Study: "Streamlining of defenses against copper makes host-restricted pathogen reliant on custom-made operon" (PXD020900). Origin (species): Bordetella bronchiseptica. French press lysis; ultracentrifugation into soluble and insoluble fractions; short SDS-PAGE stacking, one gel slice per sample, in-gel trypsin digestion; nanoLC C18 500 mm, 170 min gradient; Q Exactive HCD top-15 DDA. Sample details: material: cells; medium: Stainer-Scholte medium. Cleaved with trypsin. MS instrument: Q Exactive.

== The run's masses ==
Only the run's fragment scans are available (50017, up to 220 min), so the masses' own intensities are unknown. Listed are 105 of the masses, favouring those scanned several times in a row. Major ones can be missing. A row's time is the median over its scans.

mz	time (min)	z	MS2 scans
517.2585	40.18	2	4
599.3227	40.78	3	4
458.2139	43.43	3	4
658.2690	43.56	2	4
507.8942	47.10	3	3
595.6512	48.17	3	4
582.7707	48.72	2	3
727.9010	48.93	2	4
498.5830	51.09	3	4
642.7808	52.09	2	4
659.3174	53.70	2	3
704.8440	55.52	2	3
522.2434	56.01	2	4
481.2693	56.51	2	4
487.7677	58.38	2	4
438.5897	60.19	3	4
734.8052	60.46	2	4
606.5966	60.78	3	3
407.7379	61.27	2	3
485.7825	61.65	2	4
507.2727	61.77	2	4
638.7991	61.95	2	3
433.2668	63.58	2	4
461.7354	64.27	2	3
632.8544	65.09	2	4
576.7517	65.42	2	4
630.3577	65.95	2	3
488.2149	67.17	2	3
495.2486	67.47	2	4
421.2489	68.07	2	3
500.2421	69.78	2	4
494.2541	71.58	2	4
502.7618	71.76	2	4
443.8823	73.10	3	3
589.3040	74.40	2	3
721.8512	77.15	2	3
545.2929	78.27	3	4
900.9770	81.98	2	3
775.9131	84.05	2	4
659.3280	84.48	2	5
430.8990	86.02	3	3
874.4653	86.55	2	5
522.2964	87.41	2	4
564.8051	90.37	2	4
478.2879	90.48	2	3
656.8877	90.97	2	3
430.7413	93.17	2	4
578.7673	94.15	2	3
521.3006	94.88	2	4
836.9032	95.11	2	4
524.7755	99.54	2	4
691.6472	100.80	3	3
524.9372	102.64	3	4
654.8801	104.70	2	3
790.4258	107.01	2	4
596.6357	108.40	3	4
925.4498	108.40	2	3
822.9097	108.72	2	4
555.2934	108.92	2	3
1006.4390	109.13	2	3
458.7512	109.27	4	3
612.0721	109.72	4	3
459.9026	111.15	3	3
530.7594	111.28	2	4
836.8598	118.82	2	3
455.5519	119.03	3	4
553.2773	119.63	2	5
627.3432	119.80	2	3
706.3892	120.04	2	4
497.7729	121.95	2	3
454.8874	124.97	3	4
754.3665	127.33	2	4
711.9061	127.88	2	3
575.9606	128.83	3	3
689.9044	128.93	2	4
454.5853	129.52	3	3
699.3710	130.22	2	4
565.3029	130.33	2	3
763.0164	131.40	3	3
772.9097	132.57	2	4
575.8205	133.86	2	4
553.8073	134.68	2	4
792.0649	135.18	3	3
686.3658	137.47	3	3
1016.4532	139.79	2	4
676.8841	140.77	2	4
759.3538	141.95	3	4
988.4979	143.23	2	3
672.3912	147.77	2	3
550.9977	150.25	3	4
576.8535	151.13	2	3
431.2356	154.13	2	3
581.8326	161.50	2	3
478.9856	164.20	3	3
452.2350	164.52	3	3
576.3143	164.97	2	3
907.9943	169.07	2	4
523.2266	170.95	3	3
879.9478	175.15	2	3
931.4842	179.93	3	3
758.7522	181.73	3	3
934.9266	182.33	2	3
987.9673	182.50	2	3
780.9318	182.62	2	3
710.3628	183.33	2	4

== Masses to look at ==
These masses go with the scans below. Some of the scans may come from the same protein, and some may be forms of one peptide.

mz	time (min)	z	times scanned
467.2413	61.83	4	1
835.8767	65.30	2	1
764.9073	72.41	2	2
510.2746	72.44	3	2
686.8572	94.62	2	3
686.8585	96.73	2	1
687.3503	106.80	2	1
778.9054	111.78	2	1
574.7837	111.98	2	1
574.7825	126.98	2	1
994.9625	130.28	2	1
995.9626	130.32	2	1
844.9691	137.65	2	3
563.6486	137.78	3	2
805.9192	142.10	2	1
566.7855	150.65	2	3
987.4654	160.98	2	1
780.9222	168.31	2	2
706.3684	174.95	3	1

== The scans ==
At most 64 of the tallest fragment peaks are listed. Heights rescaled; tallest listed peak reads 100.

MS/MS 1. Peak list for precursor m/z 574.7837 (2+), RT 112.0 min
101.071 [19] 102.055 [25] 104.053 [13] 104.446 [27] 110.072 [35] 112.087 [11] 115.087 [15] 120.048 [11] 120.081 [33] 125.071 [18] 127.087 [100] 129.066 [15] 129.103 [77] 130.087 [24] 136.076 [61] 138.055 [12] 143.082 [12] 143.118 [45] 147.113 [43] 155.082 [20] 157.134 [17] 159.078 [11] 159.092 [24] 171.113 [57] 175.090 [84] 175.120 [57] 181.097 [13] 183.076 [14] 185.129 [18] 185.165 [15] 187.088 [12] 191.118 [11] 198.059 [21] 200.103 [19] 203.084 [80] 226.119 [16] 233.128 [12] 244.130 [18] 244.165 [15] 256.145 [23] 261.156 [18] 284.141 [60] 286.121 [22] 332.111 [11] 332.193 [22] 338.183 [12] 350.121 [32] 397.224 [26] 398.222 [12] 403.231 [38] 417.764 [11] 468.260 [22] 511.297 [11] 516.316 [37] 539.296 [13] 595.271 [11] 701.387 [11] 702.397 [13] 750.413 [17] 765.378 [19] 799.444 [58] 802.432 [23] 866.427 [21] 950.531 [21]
Ion assignments:
104.053 → immonium M
129.103 → y1-H2O
130.087 → y1-NH3
147.113 → y1
159.092 → immonium W
175.090 → a2
203.084 → b2
244.130 → y2-NH3
261.156 → y2
286.121 → b3-CH4SO
332.111 → b3-H2O
332.193 → y3
350.121 → b3
397.224 → PWI internal
403.231 → y4
468.260 → PWIA internal
516.316 → y5
539.296 → PWIAA internal
702.397 → y6
799.444 → y7
Potential peptides:
1) AMM[Oxidation]PWIAANK (confident, 99%)

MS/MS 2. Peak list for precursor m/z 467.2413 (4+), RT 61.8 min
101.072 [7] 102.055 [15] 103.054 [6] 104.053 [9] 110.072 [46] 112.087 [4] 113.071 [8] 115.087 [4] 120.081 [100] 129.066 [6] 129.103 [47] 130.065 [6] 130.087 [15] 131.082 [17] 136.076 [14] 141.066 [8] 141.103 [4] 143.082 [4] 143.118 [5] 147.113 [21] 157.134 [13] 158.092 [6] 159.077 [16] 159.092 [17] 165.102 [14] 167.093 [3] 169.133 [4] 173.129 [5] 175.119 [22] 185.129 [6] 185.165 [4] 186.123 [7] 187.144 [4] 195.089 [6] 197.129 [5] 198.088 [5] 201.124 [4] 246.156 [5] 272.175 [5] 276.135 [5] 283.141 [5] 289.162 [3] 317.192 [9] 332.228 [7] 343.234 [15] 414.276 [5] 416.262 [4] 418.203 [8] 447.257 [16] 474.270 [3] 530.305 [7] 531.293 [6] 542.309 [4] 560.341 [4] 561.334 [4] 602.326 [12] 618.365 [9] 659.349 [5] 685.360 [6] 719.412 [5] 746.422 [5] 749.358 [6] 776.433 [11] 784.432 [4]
Ion assignments: none
Potential peptides: none found

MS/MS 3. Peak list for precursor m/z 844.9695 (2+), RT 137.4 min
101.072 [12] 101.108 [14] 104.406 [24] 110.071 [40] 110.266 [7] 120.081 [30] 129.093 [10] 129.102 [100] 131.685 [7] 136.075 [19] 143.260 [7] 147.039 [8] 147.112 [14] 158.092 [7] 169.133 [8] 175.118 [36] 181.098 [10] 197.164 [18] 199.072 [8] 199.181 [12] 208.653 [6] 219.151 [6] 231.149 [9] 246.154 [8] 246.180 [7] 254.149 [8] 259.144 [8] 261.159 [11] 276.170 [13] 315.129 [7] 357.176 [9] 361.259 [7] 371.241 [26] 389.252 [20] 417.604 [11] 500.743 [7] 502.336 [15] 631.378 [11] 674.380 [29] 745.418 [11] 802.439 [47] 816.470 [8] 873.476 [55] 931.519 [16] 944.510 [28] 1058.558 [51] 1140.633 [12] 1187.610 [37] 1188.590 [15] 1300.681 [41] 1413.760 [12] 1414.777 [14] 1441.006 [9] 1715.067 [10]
Ion assignments:
101.108 → a1
120.081 → immonium F
158.092 → y1-NH3
175.118 → y1
259.144 → b2-NH3
261.159 → FI internal
276.170 → b2
315.129 → ENA internal
357.176 → LEN internal
361.259 → a3
371.241 → b3-H2O
389.252 → b3
502.336 → b4
631.378 → b5
674.380 → y6
745.418 → b6
802.439 → y8
873.476 → y9
944.510 → b9
1058.558 → y11
1187.610 → y12
1300.681 → y13
1413.760 → y14
Potential peptides:
1) KFILENAAGAPTLTSR (confident, 99%)

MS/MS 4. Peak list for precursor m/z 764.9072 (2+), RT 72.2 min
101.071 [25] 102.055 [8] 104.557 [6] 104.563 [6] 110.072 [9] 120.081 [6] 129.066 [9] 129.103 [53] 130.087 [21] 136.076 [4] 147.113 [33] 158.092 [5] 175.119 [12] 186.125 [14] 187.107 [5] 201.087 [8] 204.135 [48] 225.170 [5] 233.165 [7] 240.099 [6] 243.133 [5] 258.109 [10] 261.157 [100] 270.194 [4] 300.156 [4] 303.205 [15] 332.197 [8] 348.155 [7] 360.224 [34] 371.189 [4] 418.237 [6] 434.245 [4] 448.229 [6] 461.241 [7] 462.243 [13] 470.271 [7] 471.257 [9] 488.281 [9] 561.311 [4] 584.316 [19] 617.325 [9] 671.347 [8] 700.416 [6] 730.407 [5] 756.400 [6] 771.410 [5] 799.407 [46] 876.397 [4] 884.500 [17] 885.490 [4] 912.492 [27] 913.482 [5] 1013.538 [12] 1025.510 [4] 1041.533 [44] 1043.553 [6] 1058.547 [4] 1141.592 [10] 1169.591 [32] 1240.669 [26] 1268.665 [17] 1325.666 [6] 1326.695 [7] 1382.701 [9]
Ion assignments:
101.071 → immonium Q
102.055 → immonium E
129.103 → y1-H2O
130.087 → y1-NH3
147.113 → y1
186.125 → y2-H2O
187.107 → y2-NH3
201.087 → AE internal
204.135 → y2
240.099 → EQ-H2O internal
243.133 → IE internal
258.109 → EQ internal
261.157 → y3
270.194 → b2
360.224 → y4
471.257 → y5-NH3
488.281 → y5
584.316 → b5
617.325 → y6
671.347 → b6
730.407 → y7
756.400 → precursor-NH3++
771.410 → a7
799.407 → b7
884.500 → a8
912.492 → b8
1013.538 → a9
1041.533 → b9
1141.592 → a10
1169.591 → b10
1240.669 → a11
1268.665 → b11
1382.701 → b13
Potential peptides:
1) RINAESQIEQVGGK (confident, 99%)

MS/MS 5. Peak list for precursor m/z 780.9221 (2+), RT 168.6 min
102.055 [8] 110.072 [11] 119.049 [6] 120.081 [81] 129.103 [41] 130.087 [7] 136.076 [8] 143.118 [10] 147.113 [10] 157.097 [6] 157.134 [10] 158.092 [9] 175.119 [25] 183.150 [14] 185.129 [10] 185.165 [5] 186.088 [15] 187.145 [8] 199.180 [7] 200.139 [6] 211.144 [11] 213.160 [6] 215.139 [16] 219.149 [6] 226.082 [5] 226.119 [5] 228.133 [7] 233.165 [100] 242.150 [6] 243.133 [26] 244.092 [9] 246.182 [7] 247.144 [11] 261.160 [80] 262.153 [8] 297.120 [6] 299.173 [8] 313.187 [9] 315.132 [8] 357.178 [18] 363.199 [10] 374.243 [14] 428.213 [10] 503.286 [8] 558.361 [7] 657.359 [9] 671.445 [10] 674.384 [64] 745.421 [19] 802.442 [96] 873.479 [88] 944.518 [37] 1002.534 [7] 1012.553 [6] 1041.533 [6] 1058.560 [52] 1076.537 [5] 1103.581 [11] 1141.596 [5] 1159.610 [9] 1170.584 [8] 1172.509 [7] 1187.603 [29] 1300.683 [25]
Compared with scan 3, this peptide measures about 128.09 Da lighter. Shared peaks include scan 3's y1, y6, y8, y9, y11, y12 and y13. Moved by the same mass: that scan's b3 to 261.160 (b2 here), b4 to 374.243 (b3 here), b5 to 503.286 (b4 here).
Ion assignments:
102.055 → immonium E
120.081 → immonium F
158.092 → y1-NH3
175.119 → y1
186.088 → NA internal
187.145 → TL-CO internal
215.139 → TL internal
226.082 → EN-H2O internal
226.119 → GAP internal
233.165 → a2
243.133 → LE internal
244.092 → EN internal
261.160 → b2
262.153 → y2
297.120 → ENA-H2O internal
315.132 → ENA internal
357.178 → LEN internal
363.199 → y3
374.243 → b3
428.213 → LENA internal
503.286 → b4
657.359 → y6-NH3
674.384 → y6
745.421 → y7
802.442 → y8
873.479 → y9
944.518 → y10
1041.533 → y11-NH3
1058.560 → y11
1170.584 → y12-NH3
1187.603 → y12
1300.683 → y13
Potential peptides:
1) FILENAAGAPTLTSR (confident, 99%)

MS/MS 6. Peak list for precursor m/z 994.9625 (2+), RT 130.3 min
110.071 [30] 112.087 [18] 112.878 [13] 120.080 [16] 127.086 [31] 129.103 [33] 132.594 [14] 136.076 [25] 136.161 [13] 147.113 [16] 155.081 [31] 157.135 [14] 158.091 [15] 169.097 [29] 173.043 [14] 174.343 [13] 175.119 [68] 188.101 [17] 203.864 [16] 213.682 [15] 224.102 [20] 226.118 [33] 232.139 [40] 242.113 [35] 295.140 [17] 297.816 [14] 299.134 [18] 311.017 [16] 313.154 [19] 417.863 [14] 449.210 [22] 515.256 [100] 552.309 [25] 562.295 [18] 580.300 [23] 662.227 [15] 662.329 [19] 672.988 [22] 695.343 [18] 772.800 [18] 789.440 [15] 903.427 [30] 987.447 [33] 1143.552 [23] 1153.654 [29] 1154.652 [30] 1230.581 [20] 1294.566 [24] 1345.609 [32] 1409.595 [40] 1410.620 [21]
Ion assignments:
112.087 → immonium R-NH3
120.080 → immonium F
127.086 → a2
155.081 → b2
158.091 → y1-NH3
175.119 → y1
224.102 → b3-H2O
226.118 → GPA internal
242.113 → b3
299.134 → b4
449.210 → b6-H2O
515.256 → y4
552.309 → a7
562.295 → b7-H2O
580.300 → b7
662.329 → y5
695.343 → b8
1143.552 → y10-CH4SO
1230.581 → y11-CH4SO
1294.566 → y11
1345.609 → y12-CH4SO
1409.595 → y12
Potential peptides:
1) GPSGPAIDSGVM[Oxidation]QNFPQDR (fairly confident, 90%)

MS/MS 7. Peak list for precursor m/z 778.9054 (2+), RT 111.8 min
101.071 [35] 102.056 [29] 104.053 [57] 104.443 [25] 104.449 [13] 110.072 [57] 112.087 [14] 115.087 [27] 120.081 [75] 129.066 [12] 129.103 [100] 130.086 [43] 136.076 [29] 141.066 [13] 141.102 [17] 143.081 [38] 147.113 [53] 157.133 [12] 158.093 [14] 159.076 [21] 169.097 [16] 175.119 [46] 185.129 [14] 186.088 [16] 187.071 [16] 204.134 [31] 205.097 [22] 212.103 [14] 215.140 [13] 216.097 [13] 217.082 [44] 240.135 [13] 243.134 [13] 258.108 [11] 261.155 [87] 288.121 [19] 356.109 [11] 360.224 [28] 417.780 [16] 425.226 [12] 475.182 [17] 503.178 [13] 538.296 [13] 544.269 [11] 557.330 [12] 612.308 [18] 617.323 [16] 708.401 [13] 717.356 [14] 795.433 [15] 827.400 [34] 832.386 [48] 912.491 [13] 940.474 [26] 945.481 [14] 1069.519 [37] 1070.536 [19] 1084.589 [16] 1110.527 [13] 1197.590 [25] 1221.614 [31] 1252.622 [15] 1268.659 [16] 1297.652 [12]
Against scan 4, the neutral mass is about 28.00 Da heavier. The peaks in common include that scan's y1, y2, y3, y4 and y6. Shifted by that mass: scan 4's b5 to 612.308, b7 to 827.400, b8 to 940.474, b9 to 1069.519, b10 to 1197.590.
Ion assignments:
101.071 → immonium Q
102.056 → immonium E
112.087 → immonium R-NH3
129.103 → y1-H2O
130.086 → y1-NH3
147.113 → y1
204.134 → y2
261.155 → y3
360.224 → y4
612.308 → b5
617.323 → y6
827.400 → b7
912.491 → a8
940.474 → b8
1069.519 → b9
1197.590 → b10
Potential peptides:
1) [Formyl]-RINAESQIEQVGGK (tentative, 50%)
2) something else (tentative, 50%)

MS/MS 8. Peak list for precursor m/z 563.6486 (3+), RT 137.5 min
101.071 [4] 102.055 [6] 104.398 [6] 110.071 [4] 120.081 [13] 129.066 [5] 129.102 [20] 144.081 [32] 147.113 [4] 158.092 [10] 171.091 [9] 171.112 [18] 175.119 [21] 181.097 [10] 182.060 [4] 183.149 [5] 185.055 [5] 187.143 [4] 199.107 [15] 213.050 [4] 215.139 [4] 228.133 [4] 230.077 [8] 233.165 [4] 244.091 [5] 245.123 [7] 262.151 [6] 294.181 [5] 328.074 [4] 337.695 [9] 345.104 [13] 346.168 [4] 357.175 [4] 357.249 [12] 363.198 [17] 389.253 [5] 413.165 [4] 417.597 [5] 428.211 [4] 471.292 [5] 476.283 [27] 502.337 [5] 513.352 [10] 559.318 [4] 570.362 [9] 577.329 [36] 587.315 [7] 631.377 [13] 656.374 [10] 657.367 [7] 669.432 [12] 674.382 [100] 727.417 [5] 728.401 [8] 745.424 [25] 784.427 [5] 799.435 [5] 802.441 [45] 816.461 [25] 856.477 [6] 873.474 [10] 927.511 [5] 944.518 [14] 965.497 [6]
The same neutral mass as scan 3, in a different charge state and at about the same time. The peaks in common include that scan's b4, b5, b6, b9, y1, y6, y8 and y9.
Ion assignments:
101.071 → AG-CO internal
102.055 → immonium E
120.081 → immonium F
129.066 → AG internal
158.092 → y1-NH3
171.112 → PT-CO internal
175.119 → y1
181.097 → PT-H2O internal
187.143 → TL-CO internal
199.107 → PT internal
215.139 → TL internal
244.091 → EN internal
245.123 → y2-NH3
262.151 → y2
337.695 → y6++
346.168 → y3-NH3
357.175 → LEN internal
363.198 → y3
389.253 → b3
428.211 → LENA internal
476.283 → y4
502.337 → b4
559.318 → y5-H2O
577.329 → y5
631.377 → b5
656.374 → y6-H2O
674.382 → y6
727.417 → b6-H2O
728.401 → b6-NH3
745.424 → b6
784.427 → y8-H2O
799.435 → b7-NH3
802.441 → y8
816.461 → b7
873.474 → y9
944.518 → b9
Potential peptides:
1) KFILENAAGAPTLTSR (confident, 99%)
Probably co-isolated: DNDLVVNPIK (2+, m/z 563.81): y1 147.113, b2 230.077, b3 345.104, y3 357.249, y4 471.292, y5 570.362, y6 669.432

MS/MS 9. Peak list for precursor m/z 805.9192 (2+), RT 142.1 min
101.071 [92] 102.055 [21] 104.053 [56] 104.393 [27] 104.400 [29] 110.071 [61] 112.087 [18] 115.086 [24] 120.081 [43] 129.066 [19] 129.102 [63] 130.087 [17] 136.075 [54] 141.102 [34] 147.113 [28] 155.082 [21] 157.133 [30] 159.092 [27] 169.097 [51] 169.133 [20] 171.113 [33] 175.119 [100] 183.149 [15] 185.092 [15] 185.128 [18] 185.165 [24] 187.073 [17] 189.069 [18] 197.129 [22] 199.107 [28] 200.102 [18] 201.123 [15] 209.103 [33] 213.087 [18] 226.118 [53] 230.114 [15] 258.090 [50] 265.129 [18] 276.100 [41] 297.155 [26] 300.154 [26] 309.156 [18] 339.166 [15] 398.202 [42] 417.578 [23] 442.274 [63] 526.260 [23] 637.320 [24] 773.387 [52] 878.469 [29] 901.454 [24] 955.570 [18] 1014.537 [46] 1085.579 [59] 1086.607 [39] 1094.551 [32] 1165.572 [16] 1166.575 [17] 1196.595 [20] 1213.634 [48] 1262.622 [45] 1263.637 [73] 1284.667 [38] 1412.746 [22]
Ion assignments:
101.071 → immonium Q
102.055 → immonium E
104.053 → immonium M
112.087 → immonium R-NH3
171.113 → a2
175.119 → y1
199.107 → b2
297.155 → PQA internal
309.156 → b3-H2O
398.202 → b4
442.274 → y4
526.260 → b5
901.454 → y8
1014.537 → y9
1085.579 → y10
1196.595 → y11-NH3
1213.634 → y11
1284.667 → y12
Potential peptides:
1) TPQAQALQAMEPAVR (confident, 99%)

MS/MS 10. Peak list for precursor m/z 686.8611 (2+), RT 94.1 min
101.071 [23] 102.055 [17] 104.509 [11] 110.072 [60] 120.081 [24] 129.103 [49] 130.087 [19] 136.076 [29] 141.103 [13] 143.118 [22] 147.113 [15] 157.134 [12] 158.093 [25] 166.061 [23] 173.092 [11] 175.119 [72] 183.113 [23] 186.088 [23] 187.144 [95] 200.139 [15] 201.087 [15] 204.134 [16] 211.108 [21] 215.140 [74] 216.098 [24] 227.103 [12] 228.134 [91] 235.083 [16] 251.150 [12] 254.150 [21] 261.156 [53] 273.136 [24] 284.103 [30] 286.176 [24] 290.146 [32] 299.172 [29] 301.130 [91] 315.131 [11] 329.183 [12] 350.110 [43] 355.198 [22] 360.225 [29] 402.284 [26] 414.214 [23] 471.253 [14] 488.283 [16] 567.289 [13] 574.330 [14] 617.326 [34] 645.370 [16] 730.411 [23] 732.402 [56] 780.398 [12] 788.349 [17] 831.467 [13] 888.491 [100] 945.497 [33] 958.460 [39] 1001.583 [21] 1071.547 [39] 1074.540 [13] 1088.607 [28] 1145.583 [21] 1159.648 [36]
Against scan 4, this peptide measures about 156.09 Da lighter. Recurring here: that scan's y1, y2, y3, y4, y5, y6 and y7.
Ion assignments:
101.071 → immonium Q
102.055 → immonium E
129.103 → y1-H2O
130.087 → y1-NH3
147.113 → y1
200.139 → a2
204.134 → y2
211.108 → b2-NH3
228.134 → b2
261.156 → y3
299.172 → b3
315.131 → NAE internal
329.183 → SQI internal
360.225 → y4
471.253 → y5-NH3
488.283 → y5
617.326 → y6
730.411 → y7
945.497 → y9
1074.540 → y10
1145.583 → y11
Potential peptides:
1) INAESQIEQVGGK (fairly confident, 90%)
Probably co-isolated: YHLGLATPNDDR (2+, m/z 686.34): y1 175.119, y2 290.146, b2 301.130, b3 414.214, y7 788.349, y9 958.460, y10 1071.547

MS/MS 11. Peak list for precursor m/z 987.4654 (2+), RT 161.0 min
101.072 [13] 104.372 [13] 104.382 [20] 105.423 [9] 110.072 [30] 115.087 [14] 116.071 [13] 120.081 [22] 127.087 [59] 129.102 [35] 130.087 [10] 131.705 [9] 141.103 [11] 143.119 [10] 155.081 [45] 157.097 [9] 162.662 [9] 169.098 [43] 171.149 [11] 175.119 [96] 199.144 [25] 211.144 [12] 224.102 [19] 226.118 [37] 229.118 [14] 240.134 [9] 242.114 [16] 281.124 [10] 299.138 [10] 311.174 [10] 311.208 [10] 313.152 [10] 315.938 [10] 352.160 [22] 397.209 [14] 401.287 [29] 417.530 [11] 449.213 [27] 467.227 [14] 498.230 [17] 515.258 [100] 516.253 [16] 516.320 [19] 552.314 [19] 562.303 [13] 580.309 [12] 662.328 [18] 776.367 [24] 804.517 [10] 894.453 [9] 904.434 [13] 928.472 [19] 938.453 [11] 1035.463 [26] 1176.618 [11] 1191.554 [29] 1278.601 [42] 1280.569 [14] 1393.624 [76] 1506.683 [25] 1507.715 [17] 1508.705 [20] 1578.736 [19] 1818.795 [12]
Ion assignments:
101.072 → immonium Q
120.081 → immonium F
127.087 → a2
129.102 → GV-CO internal
141.103 → PA-CO internal
155.081 → b2
157.097 → GV internal
169.098 → PA internal
175.119 → y1
224.102 → b3-H2O
226.118 → PQ internal
229.118 → ID internal
242.114 → b3
281.124 → b4-H2O
299.138 → b4
313.152 → SGPA internal
397.209 → PAID internal
449.213 → b6-H2O
467.227 → b6
498.230 → y4-NH3
515.258 → y4
552.314 → a7
562.303 → b7-H2O
580.309 → b7
662.328 → y5
776.367 → y6
904.434 → y7
938.453 → b11
1035.463 → y8
1191.554 → y10
1278.601 → y11
1393.624 → y12
1506.683 → y13
Potential peptides:
1) GPSGPAIDSGVMQNFPQDR selected as M+1 (confident, 99%)

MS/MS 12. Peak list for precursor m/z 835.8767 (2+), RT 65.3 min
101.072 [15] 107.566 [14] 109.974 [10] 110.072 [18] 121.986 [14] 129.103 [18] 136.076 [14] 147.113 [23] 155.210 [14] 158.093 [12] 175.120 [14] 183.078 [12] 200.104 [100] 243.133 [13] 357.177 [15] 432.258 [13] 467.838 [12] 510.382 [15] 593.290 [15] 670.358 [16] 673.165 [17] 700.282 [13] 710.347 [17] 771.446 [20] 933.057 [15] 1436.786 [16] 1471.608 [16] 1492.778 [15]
Ion assignments: none
Potential peptides: no peptide assigned

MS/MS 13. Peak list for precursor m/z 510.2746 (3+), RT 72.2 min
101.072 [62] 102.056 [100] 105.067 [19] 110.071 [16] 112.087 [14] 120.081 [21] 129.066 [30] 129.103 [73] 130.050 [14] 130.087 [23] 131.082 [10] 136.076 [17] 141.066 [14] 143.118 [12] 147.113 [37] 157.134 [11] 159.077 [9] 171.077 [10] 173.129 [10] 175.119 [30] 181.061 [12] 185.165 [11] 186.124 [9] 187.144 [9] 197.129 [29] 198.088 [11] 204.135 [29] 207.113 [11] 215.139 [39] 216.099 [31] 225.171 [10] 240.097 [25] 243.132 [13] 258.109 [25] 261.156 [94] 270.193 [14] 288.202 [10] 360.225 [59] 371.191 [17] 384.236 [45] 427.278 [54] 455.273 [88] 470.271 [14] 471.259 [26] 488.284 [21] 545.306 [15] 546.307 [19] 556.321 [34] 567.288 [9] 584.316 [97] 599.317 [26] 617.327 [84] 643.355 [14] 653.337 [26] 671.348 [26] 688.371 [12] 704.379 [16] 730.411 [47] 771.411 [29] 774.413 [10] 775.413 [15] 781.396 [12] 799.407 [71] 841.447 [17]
Same neutral mass as scan 4, in a different charge state and at about the same time. The peaks in common include that scan's b7, y1, y2, y3, y4, y5, y6 and y7.
Ion assignments:
101.072 → immonium Q
102.056 → immonium E
112.087 → immonium R-NH3
129.103 → y1-H2O
130.087 → y1-NH3
131.082 → y3++
147.113 → y1
186.124 → y2-H2O
198.088 → SQ-H2O internal
204.135 → y2
216.099 → SQ internal
240.097 → EQ-H2O internal
258.109 → EQ internal
261.156 → y3
270.193 → b2
360.225 → y4
371.191 → QIE internal
384.236 → b3
427.278 → a4
455.273 → b4
471.259 → y5-NH3
488.284 → y5
556.321 → a5
567.288 → b5-NH3
584.316 → b5
599.317 → y6-H2O
617.327 → y6
643.355 → a6
653.337 → b6-H2O
671.348 → b6
730.411 → y7
771.411 → a7
781.396 → b7-H2O
799.407 → b7
841.447 → y8-NH3
Potential peptides:
1) RINAESQIEQVGGK (confident, 99%)

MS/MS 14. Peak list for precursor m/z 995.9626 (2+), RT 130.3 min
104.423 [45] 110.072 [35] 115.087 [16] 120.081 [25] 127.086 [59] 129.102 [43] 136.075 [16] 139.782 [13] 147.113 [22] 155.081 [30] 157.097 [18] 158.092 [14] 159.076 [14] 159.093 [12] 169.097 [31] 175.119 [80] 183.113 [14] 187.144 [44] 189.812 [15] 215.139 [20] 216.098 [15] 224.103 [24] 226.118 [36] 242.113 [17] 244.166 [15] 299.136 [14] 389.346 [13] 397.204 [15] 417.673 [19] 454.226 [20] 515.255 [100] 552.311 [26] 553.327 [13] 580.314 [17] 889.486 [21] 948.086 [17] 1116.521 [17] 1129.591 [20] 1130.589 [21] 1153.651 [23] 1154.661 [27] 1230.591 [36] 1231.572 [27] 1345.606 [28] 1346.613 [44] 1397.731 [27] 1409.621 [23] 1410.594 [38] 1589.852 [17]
Ion assignments:
120.081 → immonium F
127.086 → a2
155.081 → b2
158.092 → y1-NH3
175.119 → y1
224.103 → b3-H2O
226.118 → GPA internal
242.113 → b3
299.136 → b4
515.255 → y4
552.311 → a7
580.314 → b7
1230.591 → y11-CH4SO
1345.606 → y12-CH4SO
1346.613 → y12-CH4SO iso1
1409.621 → y12
Potential peptides:
1) GPSGPAIDSGVM[Oxidation]QNFPQDR selected as M+2 (tentative, 60%)
2) GPSGPAIDSGVM[Oxidation]QN[Deamidated]FPQDR selected as M+1 (doubtful, 5%)
3) something else (doubtful, 35%)
The 1 Da shift has two readings: isotope or deamidation.

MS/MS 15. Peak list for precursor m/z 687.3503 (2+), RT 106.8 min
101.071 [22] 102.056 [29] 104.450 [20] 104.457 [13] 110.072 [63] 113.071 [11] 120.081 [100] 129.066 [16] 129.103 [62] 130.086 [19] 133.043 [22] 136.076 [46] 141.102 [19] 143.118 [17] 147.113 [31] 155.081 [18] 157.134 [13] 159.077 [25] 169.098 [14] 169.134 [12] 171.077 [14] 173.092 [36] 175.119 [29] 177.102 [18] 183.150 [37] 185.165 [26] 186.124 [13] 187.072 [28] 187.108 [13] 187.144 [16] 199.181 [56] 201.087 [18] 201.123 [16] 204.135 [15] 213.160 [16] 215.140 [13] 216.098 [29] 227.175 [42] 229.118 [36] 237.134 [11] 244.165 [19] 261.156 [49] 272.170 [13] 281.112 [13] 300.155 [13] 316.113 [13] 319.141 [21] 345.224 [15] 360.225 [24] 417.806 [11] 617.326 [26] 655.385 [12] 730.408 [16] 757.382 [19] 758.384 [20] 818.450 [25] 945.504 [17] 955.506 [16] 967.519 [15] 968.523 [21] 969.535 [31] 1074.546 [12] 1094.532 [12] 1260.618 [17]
Compared with scan 10, the neutral mass is about 0.98 Da heavier. The peaks in common include that scan's y1, y2, y3, y4, y6, y7, y9 and y10. Shifted by that mass: scan 10's b2 to 229.118, b3 to 300.155.
Ion assignments:
101.071 → immonium Q
102.056 → immonium E
129.103 → y1-H2O
130.086 → y1-NH3
147.113 → y1
186.124 → y2-H2O
187.108 → y2-NH3
201.123 → a2
204.135 → y2
229.118 → b2
261.156 → y3
300.155 → b3
316.113 → N[Deamidated]AE internal
360.225 → y4
617.326 → y6
730.408 → y7
757.382 → b7
945.504 → y9
1074.546 → y10
1260.618 → y12
Potential peptides:
1) IN[Deamidated]AESQIEQVGGK (confident, 99%)

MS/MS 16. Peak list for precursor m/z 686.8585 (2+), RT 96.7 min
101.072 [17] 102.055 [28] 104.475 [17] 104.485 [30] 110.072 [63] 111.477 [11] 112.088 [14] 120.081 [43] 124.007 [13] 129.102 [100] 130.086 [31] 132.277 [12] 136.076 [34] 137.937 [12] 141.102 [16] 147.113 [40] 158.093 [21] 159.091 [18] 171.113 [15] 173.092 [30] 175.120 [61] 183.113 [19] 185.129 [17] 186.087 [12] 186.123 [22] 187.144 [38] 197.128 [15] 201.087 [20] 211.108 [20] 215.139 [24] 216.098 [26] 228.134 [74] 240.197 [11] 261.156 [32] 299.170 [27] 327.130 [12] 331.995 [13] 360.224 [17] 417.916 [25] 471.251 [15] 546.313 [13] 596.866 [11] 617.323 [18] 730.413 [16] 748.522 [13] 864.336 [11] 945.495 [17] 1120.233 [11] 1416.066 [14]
Same precursor as scan 10, but 3 min later. Shared peaks include that scan's b2, b3, y1, y3, y4, y6, y7 and y9.
Ion assignments:
101.072 → immonium Q
102.055 → immonium E
129.102 → y1-H2O
130.086 → y1-NH3
147.113 → y1
186.123 → y2-H2O
211.108 → b2-NH3
228.134 → b2
261.156 → y3
299.170 → b3
360.224 → y4
471.251 → y5-NH3
617.323 → y6
730.413 → y7
945.495 → y9
Potential peptides:
1) INAESQIEQVGGK (confident, 99%)

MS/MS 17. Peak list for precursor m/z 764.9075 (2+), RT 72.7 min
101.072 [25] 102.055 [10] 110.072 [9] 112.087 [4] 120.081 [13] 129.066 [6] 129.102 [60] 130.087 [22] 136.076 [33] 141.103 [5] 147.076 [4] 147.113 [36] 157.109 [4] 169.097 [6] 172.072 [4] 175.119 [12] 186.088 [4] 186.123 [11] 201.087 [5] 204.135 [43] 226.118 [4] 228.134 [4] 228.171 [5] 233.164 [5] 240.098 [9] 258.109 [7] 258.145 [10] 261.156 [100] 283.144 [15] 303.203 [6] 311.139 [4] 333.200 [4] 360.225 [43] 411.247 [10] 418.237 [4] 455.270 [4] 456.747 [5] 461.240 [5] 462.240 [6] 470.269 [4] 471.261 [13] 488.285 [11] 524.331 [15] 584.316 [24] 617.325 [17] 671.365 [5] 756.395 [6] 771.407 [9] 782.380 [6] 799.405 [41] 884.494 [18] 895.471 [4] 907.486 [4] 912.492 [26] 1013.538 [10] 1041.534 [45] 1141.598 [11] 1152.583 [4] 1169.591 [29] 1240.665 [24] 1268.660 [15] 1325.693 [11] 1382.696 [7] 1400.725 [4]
The same precursor as scan 4. Recurring here: scan 4's b11, b13, y1, y2, y3, y4, y5 and y6.
Ion assignments:
101.072 → immonium Q
102.055 → immonium E
112.087 → immonium R-NH3
129.102 → y1-H2O
130.087 → y1-NH3
147.113 → y1
186.088 → NA internal
186.123 → y2-H2O
201.087 → AE internal
204.135 → y2
228.134 → IN internal
240.098 → EQ-H2O internal
258.109 → EQ internal
261.156 → y3
360.225 → y4
455.270 → b4
456.747 → b8++
471.261 → y5-NH3
488.285 → y5
584.316 → b5
617.325 → y6
756.395 → precursor-NH3++
771.407 → a7
782.380 → b7-NH3
799.405 → b7
884.494 → a8
895.471 → b8-NH3
912.492 → b8
1013.538 → a9
1041.534 → b9
1141.598 → a10
1169.591 → b10
1240.665 → a11
1268.660 → b11
1325.693 → b12
1382.696 → b13
Potential peptides:
1) RINAESQIEQVGGK (confident, 99%)

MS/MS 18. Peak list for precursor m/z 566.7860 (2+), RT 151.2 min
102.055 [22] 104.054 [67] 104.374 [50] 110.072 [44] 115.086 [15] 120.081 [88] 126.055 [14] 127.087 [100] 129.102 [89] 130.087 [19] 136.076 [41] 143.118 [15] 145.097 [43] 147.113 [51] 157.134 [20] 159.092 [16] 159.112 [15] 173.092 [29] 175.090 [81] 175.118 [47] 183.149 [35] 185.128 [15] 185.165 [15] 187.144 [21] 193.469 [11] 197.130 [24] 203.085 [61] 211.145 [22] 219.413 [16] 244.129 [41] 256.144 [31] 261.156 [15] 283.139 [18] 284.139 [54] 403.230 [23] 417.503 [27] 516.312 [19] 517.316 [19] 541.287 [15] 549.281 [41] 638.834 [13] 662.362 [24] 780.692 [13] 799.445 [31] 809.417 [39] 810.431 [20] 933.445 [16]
Against scan 1, the neutral mass is about 16.00 Da lighter. Shared peaks include that scan's b2, y1, y2, y4, y5 and y7.
Ion assignments:
104.054 → immonium M
129.102 → y1-H2O
130.087 → y1-NH3
147.113 → y1
159.092 → immonium W
175.090 → a2
203.085 → b2
244.129 → y2-NH3
261.156 → y2
403.230 → y4
516.312 → y5
799.445 → y7
Potential peptides:
1) AMMPWIAANK (confident, 99%)

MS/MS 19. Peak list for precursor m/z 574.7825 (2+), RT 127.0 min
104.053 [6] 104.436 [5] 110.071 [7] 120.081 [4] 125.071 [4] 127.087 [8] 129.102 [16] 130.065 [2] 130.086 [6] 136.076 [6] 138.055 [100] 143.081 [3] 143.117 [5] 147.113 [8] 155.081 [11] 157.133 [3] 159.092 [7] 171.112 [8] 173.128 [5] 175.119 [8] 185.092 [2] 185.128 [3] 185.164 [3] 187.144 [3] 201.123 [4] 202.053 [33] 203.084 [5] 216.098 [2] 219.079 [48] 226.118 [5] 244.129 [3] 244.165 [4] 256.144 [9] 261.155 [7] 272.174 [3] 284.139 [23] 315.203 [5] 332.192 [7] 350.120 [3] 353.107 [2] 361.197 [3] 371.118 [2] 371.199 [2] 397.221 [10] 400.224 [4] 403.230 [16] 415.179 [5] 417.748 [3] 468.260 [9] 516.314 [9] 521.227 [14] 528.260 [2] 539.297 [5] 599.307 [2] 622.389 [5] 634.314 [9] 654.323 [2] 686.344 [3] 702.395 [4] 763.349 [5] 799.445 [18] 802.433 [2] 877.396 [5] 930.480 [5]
The same precursor as scan 1, but 15 min later. A modification may sit on another residue here, which would move the fragments between the two sites. Recurring here: that scan's b3, y1, y2, y3, y4, y5, y6 and y7.
Ion assignments:
104.053 → immonium M
129.102 → y1-H2O
130.086 → y1-NH3
147.113 → y1
155.081 → b2-CH4SO
159.092 → immonium W
219.079 → b2
244.129 → y2-NH3
261.155 → y2
332.192 → y3
350.120 → b3
397.221 → PWI internal
400.224 → y7++
403.230 → y4
415.179 → MPW internal
468.260 → PWIA internal
516.314 → y5
528.260 → MPWI internal
539.297 → PWIAA internal
702.395 → y6
799.445 → y7
930.480 → y8
Potential peptides:
1) AM[Oxidation]MPWIAANK (confident, 99%)

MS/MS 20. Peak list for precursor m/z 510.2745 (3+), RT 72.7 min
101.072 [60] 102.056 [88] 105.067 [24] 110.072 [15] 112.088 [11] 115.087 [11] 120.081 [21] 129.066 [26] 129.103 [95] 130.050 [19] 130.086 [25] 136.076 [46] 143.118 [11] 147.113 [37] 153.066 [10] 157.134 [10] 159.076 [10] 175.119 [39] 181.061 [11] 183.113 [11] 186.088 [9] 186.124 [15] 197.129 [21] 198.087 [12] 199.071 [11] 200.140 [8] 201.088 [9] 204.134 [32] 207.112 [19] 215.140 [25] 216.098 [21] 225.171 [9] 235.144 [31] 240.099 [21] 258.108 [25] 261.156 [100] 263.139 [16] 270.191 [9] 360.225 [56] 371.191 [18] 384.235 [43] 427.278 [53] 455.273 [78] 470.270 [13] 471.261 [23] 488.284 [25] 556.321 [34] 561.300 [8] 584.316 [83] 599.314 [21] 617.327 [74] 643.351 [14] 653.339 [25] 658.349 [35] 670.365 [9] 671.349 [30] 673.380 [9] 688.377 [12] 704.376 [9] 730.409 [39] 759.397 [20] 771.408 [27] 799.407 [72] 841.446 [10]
Same precursor as scan 13. Shared peaks include scan 13's b7, y1, y2, y3, y4, y5, y6 and y7.
Ion assignments:
101.072 → immonium Q
102.056 → immonium E
112.088 → immonium R-NH3
129.103 → y1-H2O
130.086 → y1-NH3
147.113 → y1
186.088 → NA internal
186.124 → y2-H2O
198.087 → SQ-H2O internal
201.088 → AE internal
204.134 → y2
216.098 → SQ internal
240.099 → EQ-H2O internal
258.108 → EQ internal
261.156 → y3
270.191 → b2
360.225 → y4
371.191 → QIE internal
384.235 → b3
427.278 → a4
455.273 → b4
471.261 → y5-NH3
488.284 → y5
556.321 → a5
584.316 → b5
599.314 → y6-H2O
617.327 → y6
643.351 → a6
653.339 → b6-H2O
671.349 → b6
730.409 → y7
771.408 → a7
799.407 → b7
841.446 → y8-NH3
Potential peptides:
1) RINAESQIEQVGGK (confident, 99%)

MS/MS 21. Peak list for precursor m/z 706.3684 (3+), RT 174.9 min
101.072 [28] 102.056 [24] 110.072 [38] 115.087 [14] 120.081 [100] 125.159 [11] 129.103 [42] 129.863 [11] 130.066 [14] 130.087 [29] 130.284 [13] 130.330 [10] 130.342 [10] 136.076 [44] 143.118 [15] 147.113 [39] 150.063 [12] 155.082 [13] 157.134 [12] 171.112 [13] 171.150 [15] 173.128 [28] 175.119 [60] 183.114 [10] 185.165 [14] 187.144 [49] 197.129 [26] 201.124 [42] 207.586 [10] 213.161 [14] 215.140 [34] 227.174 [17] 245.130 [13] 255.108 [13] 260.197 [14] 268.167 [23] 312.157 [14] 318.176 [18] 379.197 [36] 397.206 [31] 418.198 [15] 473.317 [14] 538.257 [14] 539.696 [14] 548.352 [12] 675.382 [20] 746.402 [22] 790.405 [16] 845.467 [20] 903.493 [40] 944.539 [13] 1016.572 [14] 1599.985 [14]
Ion assignments: none
Potential peptides: unknown

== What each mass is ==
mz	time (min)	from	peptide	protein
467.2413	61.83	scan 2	not assigned	-
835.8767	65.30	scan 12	not assigned	-
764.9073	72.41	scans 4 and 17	RINAESQIEQVGGK	ilvC
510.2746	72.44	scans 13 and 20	RINAESQIEQVGGK	ilvC
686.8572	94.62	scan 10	INAESQIEQVGGK	ilvC
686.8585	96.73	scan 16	INAESQIEQVGGK	ilvC
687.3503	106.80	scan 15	IN[Deamidated]AESQIEQVGGK	ilvC
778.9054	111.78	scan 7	[Formyl]-RINAESQIEQVGGK (uncertain)	ilvC, if the peptide is right
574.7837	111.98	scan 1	AMM[Oxidation]PWIAANK	ilvC
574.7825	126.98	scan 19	AM[Oxidation]MPWIAANK	ilvC
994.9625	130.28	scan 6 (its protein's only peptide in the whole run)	GPSGPAIDSGVM[Oxidation]QNFPQDR	secG (rests on one peptide)
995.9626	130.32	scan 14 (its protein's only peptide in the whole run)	GPSGPAIDSGVM[Oxidation]QNFPQDR selected as M+2 (uncertain)	secG, if the peptide is right (rests on one peptide)
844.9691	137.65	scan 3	KFILENAAGAPTLTSR	ilvC
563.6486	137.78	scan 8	KFILENAAGAPTLTSR	ilvC
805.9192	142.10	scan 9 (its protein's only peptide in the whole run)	TPQAQALQAMEPAVR	Ubiquinone biosynthesis hydroxylase, UbiH/UbiF/VisC/COQ6 family (A0ABR4RLV4) (rests on one peptide)
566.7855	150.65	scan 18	AMMPWIAANK	ilvC
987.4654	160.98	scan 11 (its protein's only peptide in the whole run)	GPSGPAIDSGVMQNFPQDR selected as M+1	secG (rests on one peptide)
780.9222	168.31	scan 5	FILENAAGAPTLTSR	ilvC
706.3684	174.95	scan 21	not assigned	-

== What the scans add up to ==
- Scans 1, 3, 4, 5, 8, 10, 13, 15, 16, 17, 18, 19 and 20: 5 peptides of Ketol-acid reductoisomerase (NADP(+)) (ilvC, Q7WCP6). These scans cover residues 289-304, 306-319 and 322-331 of its 338 residues. Scan 7 may belong here too.